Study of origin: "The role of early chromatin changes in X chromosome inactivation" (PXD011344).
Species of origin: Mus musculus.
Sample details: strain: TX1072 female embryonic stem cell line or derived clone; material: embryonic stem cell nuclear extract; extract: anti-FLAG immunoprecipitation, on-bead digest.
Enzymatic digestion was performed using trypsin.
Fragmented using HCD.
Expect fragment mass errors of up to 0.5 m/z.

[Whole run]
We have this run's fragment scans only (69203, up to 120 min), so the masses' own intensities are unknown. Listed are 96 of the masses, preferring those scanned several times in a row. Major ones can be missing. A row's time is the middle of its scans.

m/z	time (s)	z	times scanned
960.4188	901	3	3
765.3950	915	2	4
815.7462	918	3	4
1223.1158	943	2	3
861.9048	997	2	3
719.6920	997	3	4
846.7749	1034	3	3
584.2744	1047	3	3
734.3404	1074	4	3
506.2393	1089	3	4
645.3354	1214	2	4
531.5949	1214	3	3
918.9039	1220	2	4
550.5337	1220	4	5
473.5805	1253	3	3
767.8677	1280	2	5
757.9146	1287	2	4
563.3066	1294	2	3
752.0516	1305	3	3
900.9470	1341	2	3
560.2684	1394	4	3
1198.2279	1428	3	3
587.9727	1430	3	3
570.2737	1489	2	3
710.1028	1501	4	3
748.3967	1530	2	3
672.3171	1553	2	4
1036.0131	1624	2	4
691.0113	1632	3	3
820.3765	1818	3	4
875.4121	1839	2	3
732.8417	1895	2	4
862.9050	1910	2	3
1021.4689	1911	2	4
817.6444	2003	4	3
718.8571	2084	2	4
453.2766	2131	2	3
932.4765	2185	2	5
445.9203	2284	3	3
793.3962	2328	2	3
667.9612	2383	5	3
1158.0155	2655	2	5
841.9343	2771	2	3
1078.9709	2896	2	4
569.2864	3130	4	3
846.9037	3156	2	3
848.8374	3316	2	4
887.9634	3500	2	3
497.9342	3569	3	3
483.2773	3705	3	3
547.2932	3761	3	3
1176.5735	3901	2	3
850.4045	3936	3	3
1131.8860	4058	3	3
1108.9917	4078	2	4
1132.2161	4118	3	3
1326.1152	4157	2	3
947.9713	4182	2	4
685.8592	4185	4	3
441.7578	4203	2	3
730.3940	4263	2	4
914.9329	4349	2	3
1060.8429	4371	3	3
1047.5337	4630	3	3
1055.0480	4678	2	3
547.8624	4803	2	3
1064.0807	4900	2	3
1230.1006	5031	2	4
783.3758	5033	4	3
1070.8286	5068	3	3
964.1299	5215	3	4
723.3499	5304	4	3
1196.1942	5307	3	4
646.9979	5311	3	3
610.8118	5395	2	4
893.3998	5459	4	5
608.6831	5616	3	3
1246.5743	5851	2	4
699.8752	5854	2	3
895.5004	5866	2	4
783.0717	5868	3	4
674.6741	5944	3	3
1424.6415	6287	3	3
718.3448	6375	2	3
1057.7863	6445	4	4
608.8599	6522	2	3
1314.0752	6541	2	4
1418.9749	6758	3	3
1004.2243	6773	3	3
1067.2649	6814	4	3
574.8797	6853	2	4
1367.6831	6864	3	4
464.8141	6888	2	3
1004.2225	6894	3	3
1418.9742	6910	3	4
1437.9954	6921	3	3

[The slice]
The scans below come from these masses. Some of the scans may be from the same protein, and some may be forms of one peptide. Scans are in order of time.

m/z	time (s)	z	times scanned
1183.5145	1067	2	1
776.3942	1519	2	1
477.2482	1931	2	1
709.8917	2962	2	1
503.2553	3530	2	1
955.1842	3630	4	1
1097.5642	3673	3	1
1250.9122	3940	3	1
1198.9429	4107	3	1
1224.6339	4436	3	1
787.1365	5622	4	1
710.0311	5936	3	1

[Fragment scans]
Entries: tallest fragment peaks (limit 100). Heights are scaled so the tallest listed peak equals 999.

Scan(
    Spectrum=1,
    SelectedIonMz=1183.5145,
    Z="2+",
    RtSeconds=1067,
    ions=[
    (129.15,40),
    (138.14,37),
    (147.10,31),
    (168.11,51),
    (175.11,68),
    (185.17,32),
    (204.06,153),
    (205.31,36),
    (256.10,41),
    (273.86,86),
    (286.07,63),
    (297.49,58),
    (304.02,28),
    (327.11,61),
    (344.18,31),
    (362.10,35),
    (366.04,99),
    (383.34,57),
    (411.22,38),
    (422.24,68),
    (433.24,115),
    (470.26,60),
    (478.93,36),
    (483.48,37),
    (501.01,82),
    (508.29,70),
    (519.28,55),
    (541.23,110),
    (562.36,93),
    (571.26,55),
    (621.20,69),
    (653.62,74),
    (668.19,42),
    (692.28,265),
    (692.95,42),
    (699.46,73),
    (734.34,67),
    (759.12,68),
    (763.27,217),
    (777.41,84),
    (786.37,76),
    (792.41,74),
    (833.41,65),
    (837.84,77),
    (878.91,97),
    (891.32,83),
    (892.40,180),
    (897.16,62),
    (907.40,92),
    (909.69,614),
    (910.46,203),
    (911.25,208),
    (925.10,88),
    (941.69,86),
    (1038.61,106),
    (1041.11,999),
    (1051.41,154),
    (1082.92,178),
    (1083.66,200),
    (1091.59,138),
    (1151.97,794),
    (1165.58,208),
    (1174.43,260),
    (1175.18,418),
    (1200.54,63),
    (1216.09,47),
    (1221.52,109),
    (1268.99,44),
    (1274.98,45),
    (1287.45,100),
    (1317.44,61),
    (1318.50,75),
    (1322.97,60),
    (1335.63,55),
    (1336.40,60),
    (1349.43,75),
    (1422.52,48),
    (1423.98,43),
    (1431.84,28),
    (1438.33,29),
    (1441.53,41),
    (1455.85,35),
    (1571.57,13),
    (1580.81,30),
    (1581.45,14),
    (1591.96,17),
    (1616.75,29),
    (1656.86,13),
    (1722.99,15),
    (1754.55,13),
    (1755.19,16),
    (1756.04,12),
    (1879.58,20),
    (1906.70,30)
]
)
Interpreted peaks:
175.11	y1
304.02	y2
433.24	y3
692.28	y6
763.27	y7
892.40	y8
1221.52	y11
1335.63	y12
668.19	y12(2+)
1422.52	y13
1580.81	y15
1041.11	y21(2+)
1091.59	y22(2+)
185.17	b2
383.34	b4
470.26	b5
541.23	b6
699.46	b8
786.37	b9
1318.50	y12-17
168.11	b2-17
1656.86	b18-18
1082.92	y22-18(2+) or y22-17(2+)
1174.43	precursor-18(2+)
Best hit: SPTPSAASSSASNSELEAGSDEER
Confidence: 99%
Protein: Protein phosphatase Slingshot homolog 1 (Ssh1, Q76I79)

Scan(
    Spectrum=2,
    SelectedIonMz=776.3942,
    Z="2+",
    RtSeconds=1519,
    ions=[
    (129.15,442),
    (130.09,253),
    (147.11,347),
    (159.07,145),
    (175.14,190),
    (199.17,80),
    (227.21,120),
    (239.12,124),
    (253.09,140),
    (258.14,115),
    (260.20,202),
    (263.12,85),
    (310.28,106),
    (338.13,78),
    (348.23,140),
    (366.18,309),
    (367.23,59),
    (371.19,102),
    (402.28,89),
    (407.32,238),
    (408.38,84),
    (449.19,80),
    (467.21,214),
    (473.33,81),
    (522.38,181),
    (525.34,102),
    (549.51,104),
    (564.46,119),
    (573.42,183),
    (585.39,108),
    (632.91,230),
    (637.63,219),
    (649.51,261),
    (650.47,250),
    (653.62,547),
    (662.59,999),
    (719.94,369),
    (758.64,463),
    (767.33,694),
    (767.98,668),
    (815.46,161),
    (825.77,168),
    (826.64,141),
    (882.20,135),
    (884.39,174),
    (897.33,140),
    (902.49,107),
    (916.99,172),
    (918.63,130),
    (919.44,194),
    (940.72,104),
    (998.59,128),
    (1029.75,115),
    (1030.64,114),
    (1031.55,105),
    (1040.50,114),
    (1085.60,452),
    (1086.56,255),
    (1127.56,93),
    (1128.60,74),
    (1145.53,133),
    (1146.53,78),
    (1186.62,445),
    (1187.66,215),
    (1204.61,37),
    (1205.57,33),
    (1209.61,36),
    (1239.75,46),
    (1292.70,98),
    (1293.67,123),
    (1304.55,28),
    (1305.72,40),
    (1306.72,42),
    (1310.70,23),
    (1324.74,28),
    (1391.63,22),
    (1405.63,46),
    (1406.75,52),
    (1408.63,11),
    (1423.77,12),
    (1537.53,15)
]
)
Interpreted peaks:
147.11	y1
260.20	y2
407.32	y3
522.38	y4
998.59	y8
1085.60	y9
1186.62	y10
662.59	y11(2+)
719.94	y12(2+)
366.18	b3
467.21	b4
815.46	b7
902.49	b8
1145.53	b10
573.42	b10(2+)
1292.70	b11
1405.63	b12
129.15	y1-18
1305.72	y11-18
1306.72	y11-17
348.23	b3-18
449.19	b4-18
1127.56	b10-18
338.13	a3
884.39	b8-18 or y7
767.33	precursor-18(2+)
367.23	b3 isotope
408.38	y3 isotope
1086.56	y9 isotope
1146.53	b10 isotope
1187.66	y10 isotope
Best hit: LDHTSNFSKDFLK
Confidence: 99%
Protein: Protein phosphatase Slingshot homolog 1 (Ssh1, Q76I79)

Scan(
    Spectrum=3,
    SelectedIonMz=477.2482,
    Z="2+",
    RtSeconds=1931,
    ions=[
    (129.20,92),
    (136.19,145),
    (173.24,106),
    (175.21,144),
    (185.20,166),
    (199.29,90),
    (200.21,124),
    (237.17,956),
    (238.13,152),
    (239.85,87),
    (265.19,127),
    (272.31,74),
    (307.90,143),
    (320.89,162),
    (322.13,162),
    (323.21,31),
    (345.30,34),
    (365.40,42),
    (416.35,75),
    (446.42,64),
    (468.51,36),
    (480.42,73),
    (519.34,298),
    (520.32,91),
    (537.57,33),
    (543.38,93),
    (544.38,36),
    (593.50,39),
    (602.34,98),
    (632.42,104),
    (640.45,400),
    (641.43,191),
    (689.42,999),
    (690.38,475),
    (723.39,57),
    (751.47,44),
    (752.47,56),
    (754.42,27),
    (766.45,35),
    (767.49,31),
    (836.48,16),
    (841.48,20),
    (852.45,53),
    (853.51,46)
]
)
Interpreted peaks:
175.21	y1
416.35	y4
519.34	y5
632.42	y6
689.42	y7
345.30	y7(2+)
852.45	y8
265.19	b2
322.13	b3
237.17	a2
751.47	a8
468.51	precursor-18(2+)
136.19	imm. Y
690.38	y7 isotope
Best hit: TYGICGAIR
Confidence: 99%
Protein: Small ribosomal subunit protein eS21 (Rps21, Q9CQR2)

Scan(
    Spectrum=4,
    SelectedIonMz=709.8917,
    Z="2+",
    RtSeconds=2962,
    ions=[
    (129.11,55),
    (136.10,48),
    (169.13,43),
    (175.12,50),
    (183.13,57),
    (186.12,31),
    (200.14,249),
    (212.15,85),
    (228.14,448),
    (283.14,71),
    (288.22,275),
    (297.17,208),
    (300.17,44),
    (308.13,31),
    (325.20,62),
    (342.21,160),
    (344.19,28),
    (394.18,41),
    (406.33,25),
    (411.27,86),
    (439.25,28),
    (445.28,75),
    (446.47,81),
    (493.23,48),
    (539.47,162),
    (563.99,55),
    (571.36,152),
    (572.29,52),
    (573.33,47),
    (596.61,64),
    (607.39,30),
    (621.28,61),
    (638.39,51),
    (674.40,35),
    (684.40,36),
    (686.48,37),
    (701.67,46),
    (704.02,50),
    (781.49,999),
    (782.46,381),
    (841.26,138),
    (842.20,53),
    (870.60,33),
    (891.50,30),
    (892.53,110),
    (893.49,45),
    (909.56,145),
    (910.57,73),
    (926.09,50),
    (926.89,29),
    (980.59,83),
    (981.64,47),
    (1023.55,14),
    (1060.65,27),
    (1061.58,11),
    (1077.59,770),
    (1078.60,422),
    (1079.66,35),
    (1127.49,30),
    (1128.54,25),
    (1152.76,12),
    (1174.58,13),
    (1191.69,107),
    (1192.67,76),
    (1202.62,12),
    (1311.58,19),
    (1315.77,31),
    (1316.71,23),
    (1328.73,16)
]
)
Interpreted peaks:
175.12	y1
288.22	y2
571.36	y5
684.40	y6
781.49	y7
909.56	y8
980.59	y9
1077.59	y10
539.47	y10(2+)
1191.69	y11
228.14	b2
342.21	b3
439.25	b4
638.39	b6
891.50	y8-18
892.53	y8-17
446.47	y8-18(2+)
1060.65	y10-17
325.20	b3-17
493.23	b5-17
621.28	b6-17
200.14	a2
411.27	a4
572.29	y5 isotope
782.46	y7 isotope
893.49	y8-17 isotope
910.57	y8 isotope
981.64	y9 isotope
1061.58	y10-17 isotope
1078.60	y10 isotope
1192.67	y11 isotope
Best hit: NLNPAQPLPADLR
Confidence: 99%
Protein: Immunoglobulin-like domain-containing receptor 1 (Ildr1, Q8CBR1)

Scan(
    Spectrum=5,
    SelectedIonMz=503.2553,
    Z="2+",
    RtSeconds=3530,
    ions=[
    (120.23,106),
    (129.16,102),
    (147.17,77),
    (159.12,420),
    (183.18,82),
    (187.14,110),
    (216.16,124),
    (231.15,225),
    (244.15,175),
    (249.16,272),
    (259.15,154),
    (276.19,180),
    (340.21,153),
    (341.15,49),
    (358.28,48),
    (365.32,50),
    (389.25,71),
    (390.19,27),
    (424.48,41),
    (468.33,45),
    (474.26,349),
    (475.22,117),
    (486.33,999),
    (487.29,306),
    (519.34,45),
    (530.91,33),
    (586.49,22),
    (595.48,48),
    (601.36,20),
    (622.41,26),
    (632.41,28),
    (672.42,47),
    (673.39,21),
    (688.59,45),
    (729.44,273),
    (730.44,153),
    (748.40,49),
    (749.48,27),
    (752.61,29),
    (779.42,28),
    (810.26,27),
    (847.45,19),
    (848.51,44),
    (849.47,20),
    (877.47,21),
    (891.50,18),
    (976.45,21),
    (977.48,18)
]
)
Interpreted peaks:
147.17	y1
276.19	y2
389.25	y3
486.33	y4
672.42	y5
729.44	y6
365.32	y6(2+)
129.16	y1-18
468.33	y4-18
249.16	a2
259.15	b2-18 or y2-17
120.23	imm. F
159.12	imm. W
390.19	y3 isotope
487.29	y4 isotope
673.39	y5 isotope
Best hit: EFGWPLEK
Confidence: 99%
Protein: Protein phosphatase Slingshot homolog 1 (Ssh1, Q76I79)

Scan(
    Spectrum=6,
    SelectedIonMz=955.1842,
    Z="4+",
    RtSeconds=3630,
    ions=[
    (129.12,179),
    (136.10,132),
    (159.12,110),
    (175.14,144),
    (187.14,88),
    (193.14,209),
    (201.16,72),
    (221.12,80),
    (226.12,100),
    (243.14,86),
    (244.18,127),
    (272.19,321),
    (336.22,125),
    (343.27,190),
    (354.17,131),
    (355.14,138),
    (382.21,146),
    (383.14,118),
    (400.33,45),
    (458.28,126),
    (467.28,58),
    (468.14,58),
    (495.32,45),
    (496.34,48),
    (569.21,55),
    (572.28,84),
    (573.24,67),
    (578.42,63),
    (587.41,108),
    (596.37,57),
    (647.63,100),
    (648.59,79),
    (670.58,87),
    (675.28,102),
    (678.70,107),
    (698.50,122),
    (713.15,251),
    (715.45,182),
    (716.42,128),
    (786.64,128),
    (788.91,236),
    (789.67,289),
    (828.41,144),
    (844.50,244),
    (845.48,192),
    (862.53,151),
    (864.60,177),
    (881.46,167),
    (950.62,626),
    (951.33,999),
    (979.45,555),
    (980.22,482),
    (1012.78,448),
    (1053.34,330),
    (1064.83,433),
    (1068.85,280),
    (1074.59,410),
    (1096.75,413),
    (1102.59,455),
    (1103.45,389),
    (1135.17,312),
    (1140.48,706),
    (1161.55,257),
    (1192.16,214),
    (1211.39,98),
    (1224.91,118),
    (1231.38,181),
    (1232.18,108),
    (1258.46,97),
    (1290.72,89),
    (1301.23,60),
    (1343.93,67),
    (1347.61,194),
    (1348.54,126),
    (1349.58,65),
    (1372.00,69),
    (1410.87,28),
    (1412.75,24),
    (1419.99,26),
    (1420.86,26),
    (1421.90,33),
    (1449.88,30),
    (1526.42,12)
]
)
Interpreted peaks: no assignments
Best hit: none found

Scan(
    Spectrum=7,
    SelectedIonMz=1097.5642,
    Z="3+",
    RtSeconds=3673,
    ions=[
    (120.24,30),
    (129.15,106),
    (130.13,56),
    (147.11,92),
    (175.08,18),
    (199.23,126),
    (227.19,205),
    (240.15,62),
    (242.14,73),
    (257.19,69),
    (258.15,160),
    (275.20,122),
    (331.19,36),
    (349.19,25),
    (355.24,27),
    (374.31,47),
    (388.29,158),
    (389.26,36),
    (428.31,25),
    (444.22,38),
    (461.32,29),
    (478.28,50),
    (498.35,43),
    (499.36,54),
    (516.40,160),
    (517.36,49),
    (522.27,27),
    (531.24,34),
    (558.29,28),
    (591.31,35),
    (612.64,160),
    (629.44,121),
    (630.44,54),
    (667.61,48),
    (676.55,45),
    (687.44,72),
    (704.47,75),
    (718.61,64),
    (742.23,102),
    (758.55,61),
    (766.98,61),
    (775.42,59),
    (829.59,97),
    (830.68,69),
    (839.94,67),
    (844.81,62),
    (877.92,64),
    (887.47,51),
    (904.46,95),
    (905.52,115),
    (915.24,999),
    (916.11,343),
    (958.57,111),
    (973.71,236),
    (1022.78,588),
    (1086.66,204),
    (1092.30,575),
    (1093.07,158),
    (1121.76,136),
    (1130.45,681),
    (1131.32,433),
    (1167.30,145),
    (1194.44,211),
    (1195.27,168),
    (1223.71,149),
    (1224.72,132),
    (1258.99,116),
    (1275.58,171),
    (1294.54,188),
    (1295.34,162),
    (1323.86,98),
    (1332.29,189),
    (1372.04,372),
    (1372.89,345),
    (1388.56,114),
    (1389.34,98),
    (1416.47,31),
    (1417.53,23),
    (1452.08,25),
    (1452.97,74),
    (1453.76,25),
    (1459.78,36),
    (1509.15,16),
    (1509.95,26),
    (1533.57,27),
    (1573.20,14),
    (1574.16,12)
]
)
Interpreted peaks:
147.11	y1
275.20	y2
388.29	y3
516.40	y4
629.44	y5
829.59	y7
958.57	y8
1086.66	y9
1223.71	y10
612.64	y10(2+)
676.55	y11(2+)
742.23	y12(2+)
1130.45	y19(2+)
1194.44	y20(2+)
1258.99	y21(2+)
1294.54	y22(2+)
227.19	b2
374.31	b3
461.32	b4
704.47	b6
775.42	b7
904.46	b8
766.98	b14(2+)
1167.30	b20(2+)
1275.58	b22(2+)
1388.56	b24(2+)
129.15	y1-18
257.19	y2-18
258.15	y2-17
498.35	y4-18
499.36	y4-17
558.29	b5-17
687.44	b6-17
887.47	b8-17
199.23	a2
120.24	imm. F
389.26	y3 isotope
517.36	y4 isotope
630.44	y5 isotope
1224.72	y10 isotope
Best hit: LLFSNEAEKPTTNSYLMQHQESIIQLQK
Confidence: 99%
Protein: Protein phosphatase Slingshot homolog 1 (Ssh1, Q76I79)

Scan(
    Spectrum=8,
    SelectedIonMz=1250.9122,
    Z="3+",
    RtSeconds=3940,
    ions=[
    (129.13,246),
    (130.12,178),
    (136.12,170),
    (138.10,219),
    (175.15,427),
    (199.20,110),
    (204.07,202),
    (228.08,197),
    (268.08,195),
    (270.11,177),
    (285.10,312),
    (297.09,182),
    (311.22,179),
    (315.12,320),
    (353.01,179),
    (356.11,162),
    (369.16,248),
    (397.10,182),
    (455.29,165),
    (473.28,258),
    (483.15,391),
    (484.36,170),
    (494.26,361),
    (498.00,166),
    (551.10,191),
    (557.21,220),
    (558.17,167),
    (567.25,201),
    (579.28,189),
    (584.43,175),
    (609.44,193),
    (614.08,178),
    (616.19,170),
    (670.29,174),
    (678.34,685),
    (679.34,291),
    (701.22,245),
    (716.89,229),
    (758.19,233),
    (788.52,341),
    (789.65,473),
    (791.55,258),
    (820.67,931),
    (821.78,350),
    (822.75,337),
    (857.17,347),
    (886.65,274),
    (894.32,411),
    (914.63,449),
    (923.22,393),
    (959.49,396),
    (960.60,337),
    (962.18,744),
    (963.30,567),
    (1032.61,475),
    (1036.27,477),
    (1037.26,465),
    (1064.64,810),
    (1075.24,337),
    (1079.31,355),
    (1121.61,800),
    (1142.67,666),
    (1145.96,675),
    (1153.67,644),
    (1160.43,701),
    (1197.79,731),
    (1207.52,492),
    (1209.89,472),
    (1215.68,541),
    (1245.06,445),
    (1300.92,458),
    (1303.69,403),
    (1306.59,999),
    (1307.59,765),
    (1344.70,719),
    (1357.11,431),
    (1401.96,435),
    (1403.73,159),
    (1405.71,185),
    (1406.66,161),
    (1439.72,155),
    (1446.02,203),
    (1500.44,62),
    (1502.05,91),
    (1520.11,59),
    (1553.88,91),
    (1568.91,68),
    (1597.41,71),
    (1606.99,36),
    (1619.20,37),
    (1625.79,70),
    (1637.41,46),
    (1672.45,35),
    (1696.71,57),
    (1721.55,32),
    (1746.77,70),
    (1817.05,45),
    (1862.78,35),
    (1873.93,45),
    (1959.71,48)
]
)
Interpreted peaks:
397.10	y3
199.20	y3(2+)
494.26	y4
678.34	y6
791.55	y7
959.49	y9
567.25	y11(2+)
616.19	y12(2+)
923.22	y17(2+)
1215.68	y23(2+)
1344.70	y26(2+)
1401.96	y27(2+)
1446.02	y28(2+)
1553.88	y30(2+)
1597.41	y31(2+)
1625.79	y32(2+)
228.08	b3
315.12	b4
1207.52	b13
129.13	y1-18
297.09	b4-18
1959.71	b21-18
473.28	a5
1036.27	y30(3+) or y19(2+)
1245.06	precursor-18(3+)
136.12	imm. Y
679.34	y6 isotope
Best hit: GGLSWGSTDSDSGNDSGVNLAEERQ[Deamidated]PSSPALPSPYSK
Confidence: 60%
Lower-ranked matches: GGLSWGSTDSDSGNDSGVN[Deamidated]LAEERQPSSPALPSPYSK, probability 15%
Protein: Kinesin-like protein KIF26A (Kif26a, Q52KG5), if the peptide is right

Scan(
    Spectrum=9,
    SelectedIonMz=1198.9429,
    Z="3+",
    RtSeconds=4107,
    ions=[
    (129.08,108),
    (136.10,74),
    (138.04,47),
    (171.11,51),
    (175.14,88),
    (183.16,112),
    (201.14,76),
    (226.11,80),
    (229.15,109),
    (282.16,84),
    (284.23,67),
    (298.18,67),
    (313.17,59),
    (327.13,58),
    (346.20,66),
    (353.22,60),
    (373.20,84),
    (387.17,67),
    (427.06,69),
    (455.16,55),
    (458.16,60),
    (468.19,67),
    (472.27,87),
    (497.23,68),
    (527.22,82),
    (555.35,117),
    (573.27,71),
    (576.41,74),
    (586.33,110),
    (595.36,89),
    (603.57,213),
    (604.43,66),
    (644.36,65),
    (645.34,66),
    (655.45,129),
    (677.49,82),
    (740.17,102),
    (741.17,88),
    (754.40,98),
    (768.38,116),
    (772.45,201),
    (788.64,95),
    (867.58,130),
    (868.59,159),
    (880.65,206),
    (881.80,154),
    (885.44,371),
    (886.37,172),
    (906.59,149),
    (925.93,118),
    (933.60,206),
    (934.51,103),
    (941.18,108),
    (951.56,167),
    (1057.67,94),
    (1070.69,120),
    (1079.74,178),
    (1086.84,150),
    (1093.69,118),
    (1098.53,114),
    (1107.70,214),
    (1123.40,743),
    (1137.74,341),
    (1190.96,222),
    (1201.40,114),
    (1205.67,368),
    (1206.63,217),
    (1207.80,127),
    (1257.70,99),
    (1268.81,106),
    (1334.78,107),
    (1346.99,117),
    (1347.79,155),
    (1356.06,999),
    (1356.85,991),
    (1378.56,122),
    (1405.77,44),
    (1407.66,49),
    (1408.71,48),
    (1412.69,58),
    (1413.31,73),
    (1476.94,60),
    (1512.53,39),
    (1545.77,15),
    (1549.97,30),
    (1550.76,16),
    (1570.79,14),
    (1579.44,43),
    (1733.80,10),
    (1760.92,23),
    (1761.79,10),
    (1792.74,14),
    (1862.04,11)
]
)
Interpreted peaks:
346.20	y3
576.41	y5
677.49	y6
906.59	y9
1205.67	y12
603.57	y12(2+)
1407.66	y14
740.17	y15(2+)
1549.97	y16
880.65	y18(2+)
1107.70	y23(2+)
1356.06	y28(2+)
1412.69	y29(2+)
472.27	b5
573.27	b6
644.36	b7
772.45	b8
885.44	b9
129.08	y1-18
201.14	y2-17
282.16	b3-18
754.40	b8-18
867.58	b9-18
886.37	b9 isotope
1206.63	y12 isotope
1408.71	y14 isotope
Best hit: VSLGDTAQIPSALQGPQATPLAASDPSDSAATTEKAK
Confidence: 90%
Protein: Partner of Y14 and mago (Pym1, Q8CHP5)

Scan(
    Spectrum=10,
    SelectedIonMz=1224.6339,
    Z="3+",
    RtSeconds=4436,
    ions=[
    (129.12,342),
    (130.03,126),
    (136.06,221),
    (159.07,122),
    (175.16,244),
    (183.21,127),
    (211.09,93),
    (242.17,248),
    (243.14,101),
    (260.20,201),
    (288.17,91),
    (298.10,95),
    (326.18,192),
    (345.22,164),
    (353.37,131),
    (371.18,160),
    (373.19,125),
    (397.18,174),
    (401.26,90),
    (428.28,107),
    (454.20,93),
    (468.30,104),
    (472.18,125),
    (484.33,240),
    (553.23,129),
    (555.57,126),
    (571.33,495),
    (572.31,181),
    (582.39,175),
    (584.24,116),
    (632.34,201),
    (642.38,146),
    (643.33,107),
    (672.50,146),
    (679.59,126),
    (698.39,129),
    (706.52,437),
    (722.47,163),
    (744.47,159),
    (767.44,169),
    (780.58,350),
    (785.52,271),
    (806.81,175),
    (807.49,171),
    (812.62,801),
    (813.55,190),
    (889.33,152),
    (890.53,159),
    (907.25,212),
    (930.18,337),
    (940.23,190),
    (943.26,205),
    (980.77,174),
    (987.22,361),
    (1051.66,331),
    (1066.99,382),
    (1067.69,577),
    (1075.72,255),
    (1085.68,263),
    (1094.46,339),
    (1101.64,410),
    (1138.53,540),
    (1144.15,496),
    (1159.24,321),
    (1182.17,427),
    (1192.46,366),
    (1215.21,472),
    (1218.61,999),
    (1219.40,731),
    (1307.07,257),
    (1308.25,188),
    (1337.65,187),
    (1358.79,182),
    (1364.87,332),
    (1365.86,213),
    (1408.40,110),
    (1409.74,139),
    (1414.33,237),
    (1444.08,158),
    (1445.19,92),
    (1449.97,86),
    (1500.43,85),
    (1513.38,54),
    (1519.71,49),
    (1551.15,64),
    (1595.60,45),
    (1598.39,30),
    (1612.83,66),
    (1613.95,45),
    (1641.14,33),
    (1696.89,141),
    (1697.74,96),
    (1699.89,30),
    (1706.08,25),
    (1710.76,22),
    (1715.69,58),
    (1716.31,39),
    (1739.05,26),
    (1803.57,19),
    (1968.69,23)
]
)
Interpreted peaks:
260.20	y2
780.58	y14(2+)
930.18	y17(2+)
987.22	y18(2+)
1364.87	y24(2+)
1408.40	y25(2+)
1444.08	y26(2+)
1500.43	y27(2+)
1551.15	y28(2+)
1715.69	y31(2+)
1144.15	y31(3+)
242.17	b2
371.18	b3
484.33	b4
571.33	b5
672.50	b6
785.52	b7
472.18	b9(2+)
679.59	b12(2+)
907.25	b16(2+)
1051.66	b29(3+)
1641.14	b30(2+)
1094.46	b30(3+)
129.12	y1-18
373.19	y3-18
744.47	y6-17
767.44	b7-18
1218.61	precursor-18(3+)
136.06	imm. Y
572.31	b5 isotope
Best hit: KIEISTIASNYHLEVNPSDAGNSDRVVIQEMLK via the M+1 peak
Confidence: 35%
Lower-ranked matches: KIEISTIASN[Deamidated]YHLEVNPSDAGNSDRVVIQEMLK, probability 20%; KIEISTIASNYHLEVN[Deamidated]PSDAGNSDRVVIQEMLK, probability 15%; KIEISTIASNYHLEVNPSDAGNSDRVVIQ[Deamidated]EMLK, probability 10%
Protein: Replication factor C subunit 3 (Rfc3, Q8R323), if the peptide is right

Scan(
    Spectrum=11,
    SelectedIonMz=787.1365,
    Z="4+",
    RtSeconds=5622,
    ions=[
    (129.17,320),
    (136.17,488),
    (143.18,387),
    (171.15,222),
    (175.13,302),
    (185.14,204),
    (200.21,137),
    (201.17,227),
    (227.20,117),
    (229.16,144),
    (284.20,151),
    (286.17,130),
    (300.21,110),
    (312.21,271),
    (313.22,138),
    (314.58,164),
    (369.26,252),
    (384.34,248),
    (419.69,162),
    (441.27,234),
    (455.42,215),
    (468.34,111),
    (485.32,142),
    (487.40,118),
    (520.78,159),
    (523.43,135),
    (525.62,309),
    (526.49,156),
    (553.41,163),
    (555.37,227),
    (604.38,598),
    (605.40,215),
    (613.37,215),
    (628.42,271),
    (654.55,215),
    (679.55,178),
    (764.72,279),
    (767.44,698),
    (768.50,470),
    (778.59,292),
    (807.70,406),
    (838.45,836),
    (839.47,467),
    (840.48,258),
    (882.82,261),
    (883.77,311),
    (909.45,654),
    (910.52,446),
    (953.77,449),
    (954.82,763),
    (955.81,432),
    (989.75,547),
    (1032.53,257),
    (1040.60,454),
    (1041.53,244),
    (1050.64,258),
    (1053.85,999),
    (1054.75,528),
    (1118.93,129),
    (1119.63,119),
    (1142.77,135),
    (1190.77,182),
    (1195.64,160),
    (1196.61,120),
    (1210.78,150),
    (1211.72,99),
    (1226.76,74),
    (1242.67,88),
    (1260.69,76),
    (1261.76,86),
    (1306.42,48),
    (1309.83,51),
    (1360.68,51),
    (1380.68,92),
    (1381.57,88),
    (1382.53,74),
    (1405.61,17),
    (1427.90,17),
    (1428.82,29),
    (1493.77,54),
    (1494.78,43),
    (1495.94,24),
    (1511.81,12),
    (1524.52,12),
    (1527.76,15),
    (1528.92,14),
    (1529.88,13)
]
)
Interpreted peaks:
175.13	y1
312.21	y2
441.27	y3
604.38	y4
767.44	y5
384.34	y5(2+)
838.45	y6
419.69	y6(2+)
909.45	y7
455.42	y7(2+)
1040.60	y8
520.78	y8(2+)
883.77	y15(2+)
1210.78	y21(2+)
807.70	y21(3+)
954.82	y25(3+)
171.15	b2
284.20	b3
613.37	b6
1195.64	b11
1380.68	b13
1493.77	b14
953.77	b18(2+)
989.75	b19(2+)
1053.85	b20(2+)
143.18	a2
136.17	imm. Y
605.40	y4 isotope
839.47	y6 isotope
910.52	y7 isotope
1041.53	y8 isotope
1196.61	b11 isotope
1381.57	b13 isotope
1494.78	b14 isotope
Best hit: GLLSELLHNCDGQLKGEVAQMAAYYEHR
Confidence: 99%
Protein: Replication factor C subunit 3 (Rfc3, Q8R323)

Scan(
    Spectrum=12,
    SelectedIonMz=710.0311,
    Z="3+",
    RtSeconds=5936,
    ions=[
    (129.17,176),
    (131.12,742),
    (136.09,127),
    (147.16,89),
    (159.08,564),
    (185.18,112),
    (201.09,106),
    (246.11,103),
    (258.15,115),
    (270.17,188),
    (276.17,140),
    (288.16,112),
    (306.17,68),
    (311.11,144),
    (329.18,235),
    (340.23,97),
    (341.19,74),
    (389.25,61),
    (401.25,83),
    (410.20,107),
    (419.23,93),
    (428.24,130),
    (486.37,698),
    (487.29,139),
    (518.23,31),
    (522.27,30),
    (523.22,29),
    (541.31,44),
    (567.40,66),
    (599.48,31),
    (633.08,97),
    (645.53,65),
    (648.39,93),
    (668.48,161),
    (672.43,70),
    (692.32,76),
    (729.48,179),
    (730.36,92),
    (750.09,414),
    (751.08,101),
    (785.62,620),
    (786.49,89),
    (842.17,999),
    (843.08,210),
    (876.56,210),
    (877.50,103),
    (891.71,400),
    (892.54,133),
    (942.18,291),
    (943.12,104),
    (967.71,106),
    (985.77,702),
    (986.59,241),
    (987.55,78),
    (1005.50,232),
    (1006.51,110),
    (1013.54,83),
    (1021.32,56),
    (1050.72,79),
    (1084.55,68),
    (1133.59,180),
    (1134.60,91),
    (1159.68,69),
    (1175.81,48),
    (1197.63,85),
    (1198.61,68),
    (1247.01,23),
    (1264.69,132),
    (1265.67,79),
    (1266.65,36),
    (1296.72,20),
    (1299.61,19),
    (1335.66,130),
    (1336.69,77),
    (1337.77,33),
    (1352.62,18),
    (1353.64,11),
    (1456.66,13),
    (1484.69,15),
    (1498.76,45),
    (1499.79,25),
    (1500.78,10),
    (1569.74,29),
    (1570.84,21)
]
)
Against scan 5, this peptide measures about 1122.58 Da heavier. The peaks in common include that scan's y1, y2, y3, y4, y5 and y6.
Interpreted peaks:
147.16	y1
276.17	y2
389.25	y3
486.37	y4
672.43	y5
729.48	y6
876.56	y7
1005.50	y8
1133.59	y9
567.40	y9(2+)
1264.69	y10
633.08	y10(2+)
1335.66	y11
668.48	y11(2+)
1498.76	y12
750.09	y12(2+)
1569.74	y13
785.62	y13(2+)
842.17	y14(2+)
891.71	y15(2+)
942.18	y16(2+)
985.77	y17(2+)
1021.32	y18(2+)
246.11	b3
1456.66	b14
129.17	y1-18
258.15	y2-18
329.18	b4-18
428.24	b5-18
541.31	b6-18
131.12	a2
136.09	imm. Y
487.29	y4 isotope
730.36	y6 isotope
877.50	y7 isotope
1006.51	y8 isotope
1134.60	y9 isotope
1265.67	y10 isotope
1336.69	y11 isotope
1499.79	y12 isotope
1570.84	y13 isotope
Best hit: SASTVIAYAMKEFGWPLEK
Confidence: 99%
Protein: Protein phosphatase Slingshot homolog 1 (Ssh1, Q76I79)

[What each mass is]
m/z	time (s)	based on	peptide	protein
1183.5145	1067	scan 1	SPTPSAASSSASNSELEAGSDEER	Ssh1
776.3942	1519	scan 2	LDHTSNFSKDFLK	Ssh1
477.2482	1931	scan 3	TYGICGAIR	Rps21
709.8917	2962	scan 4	NLNPAQPLPADLR	Ildr1
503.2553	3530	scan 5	EFGWPLEK	Ssh1
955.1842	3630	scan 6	no label	-
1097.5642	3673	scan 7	LLFSNEAEKPTTNSYLMQHQESIIQLQK	Ssh1
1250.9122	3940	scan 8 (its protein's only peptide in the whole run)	GGLSWGSTDSDSGNDSGVNLAEERQ[Deamidated]PSSPALPSPYSK (uncertain)	Kif26a, if the peptide is right (rests on one peptide)
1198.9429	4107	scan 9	VSLGDTAQIPSALQGPQATPLAASDPSDSAATTEKAK	Pym1
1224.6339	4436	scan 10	KIEISTIASNYHLEVNPSDAGNSDRVVIQEMLK via the M+1 peak (only a guess)	Rfc3, if the peptide is right
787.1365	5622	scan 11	GLLSELLHNCDGQLKGEVAQMAAYYEHR	Rfc3
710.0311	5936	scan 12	SASTVIAYAMKEFGWPLEK	Ssh1

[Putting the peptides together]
- Scans 1, 2, 5, 7 and 12: 5 peptides of Protein phosphatase Slingshot homolog 1 (Ssh1, Q76I79). These scans cover residues 9-32, 400-418, 794-821 and 897-909 of its 1042 residues.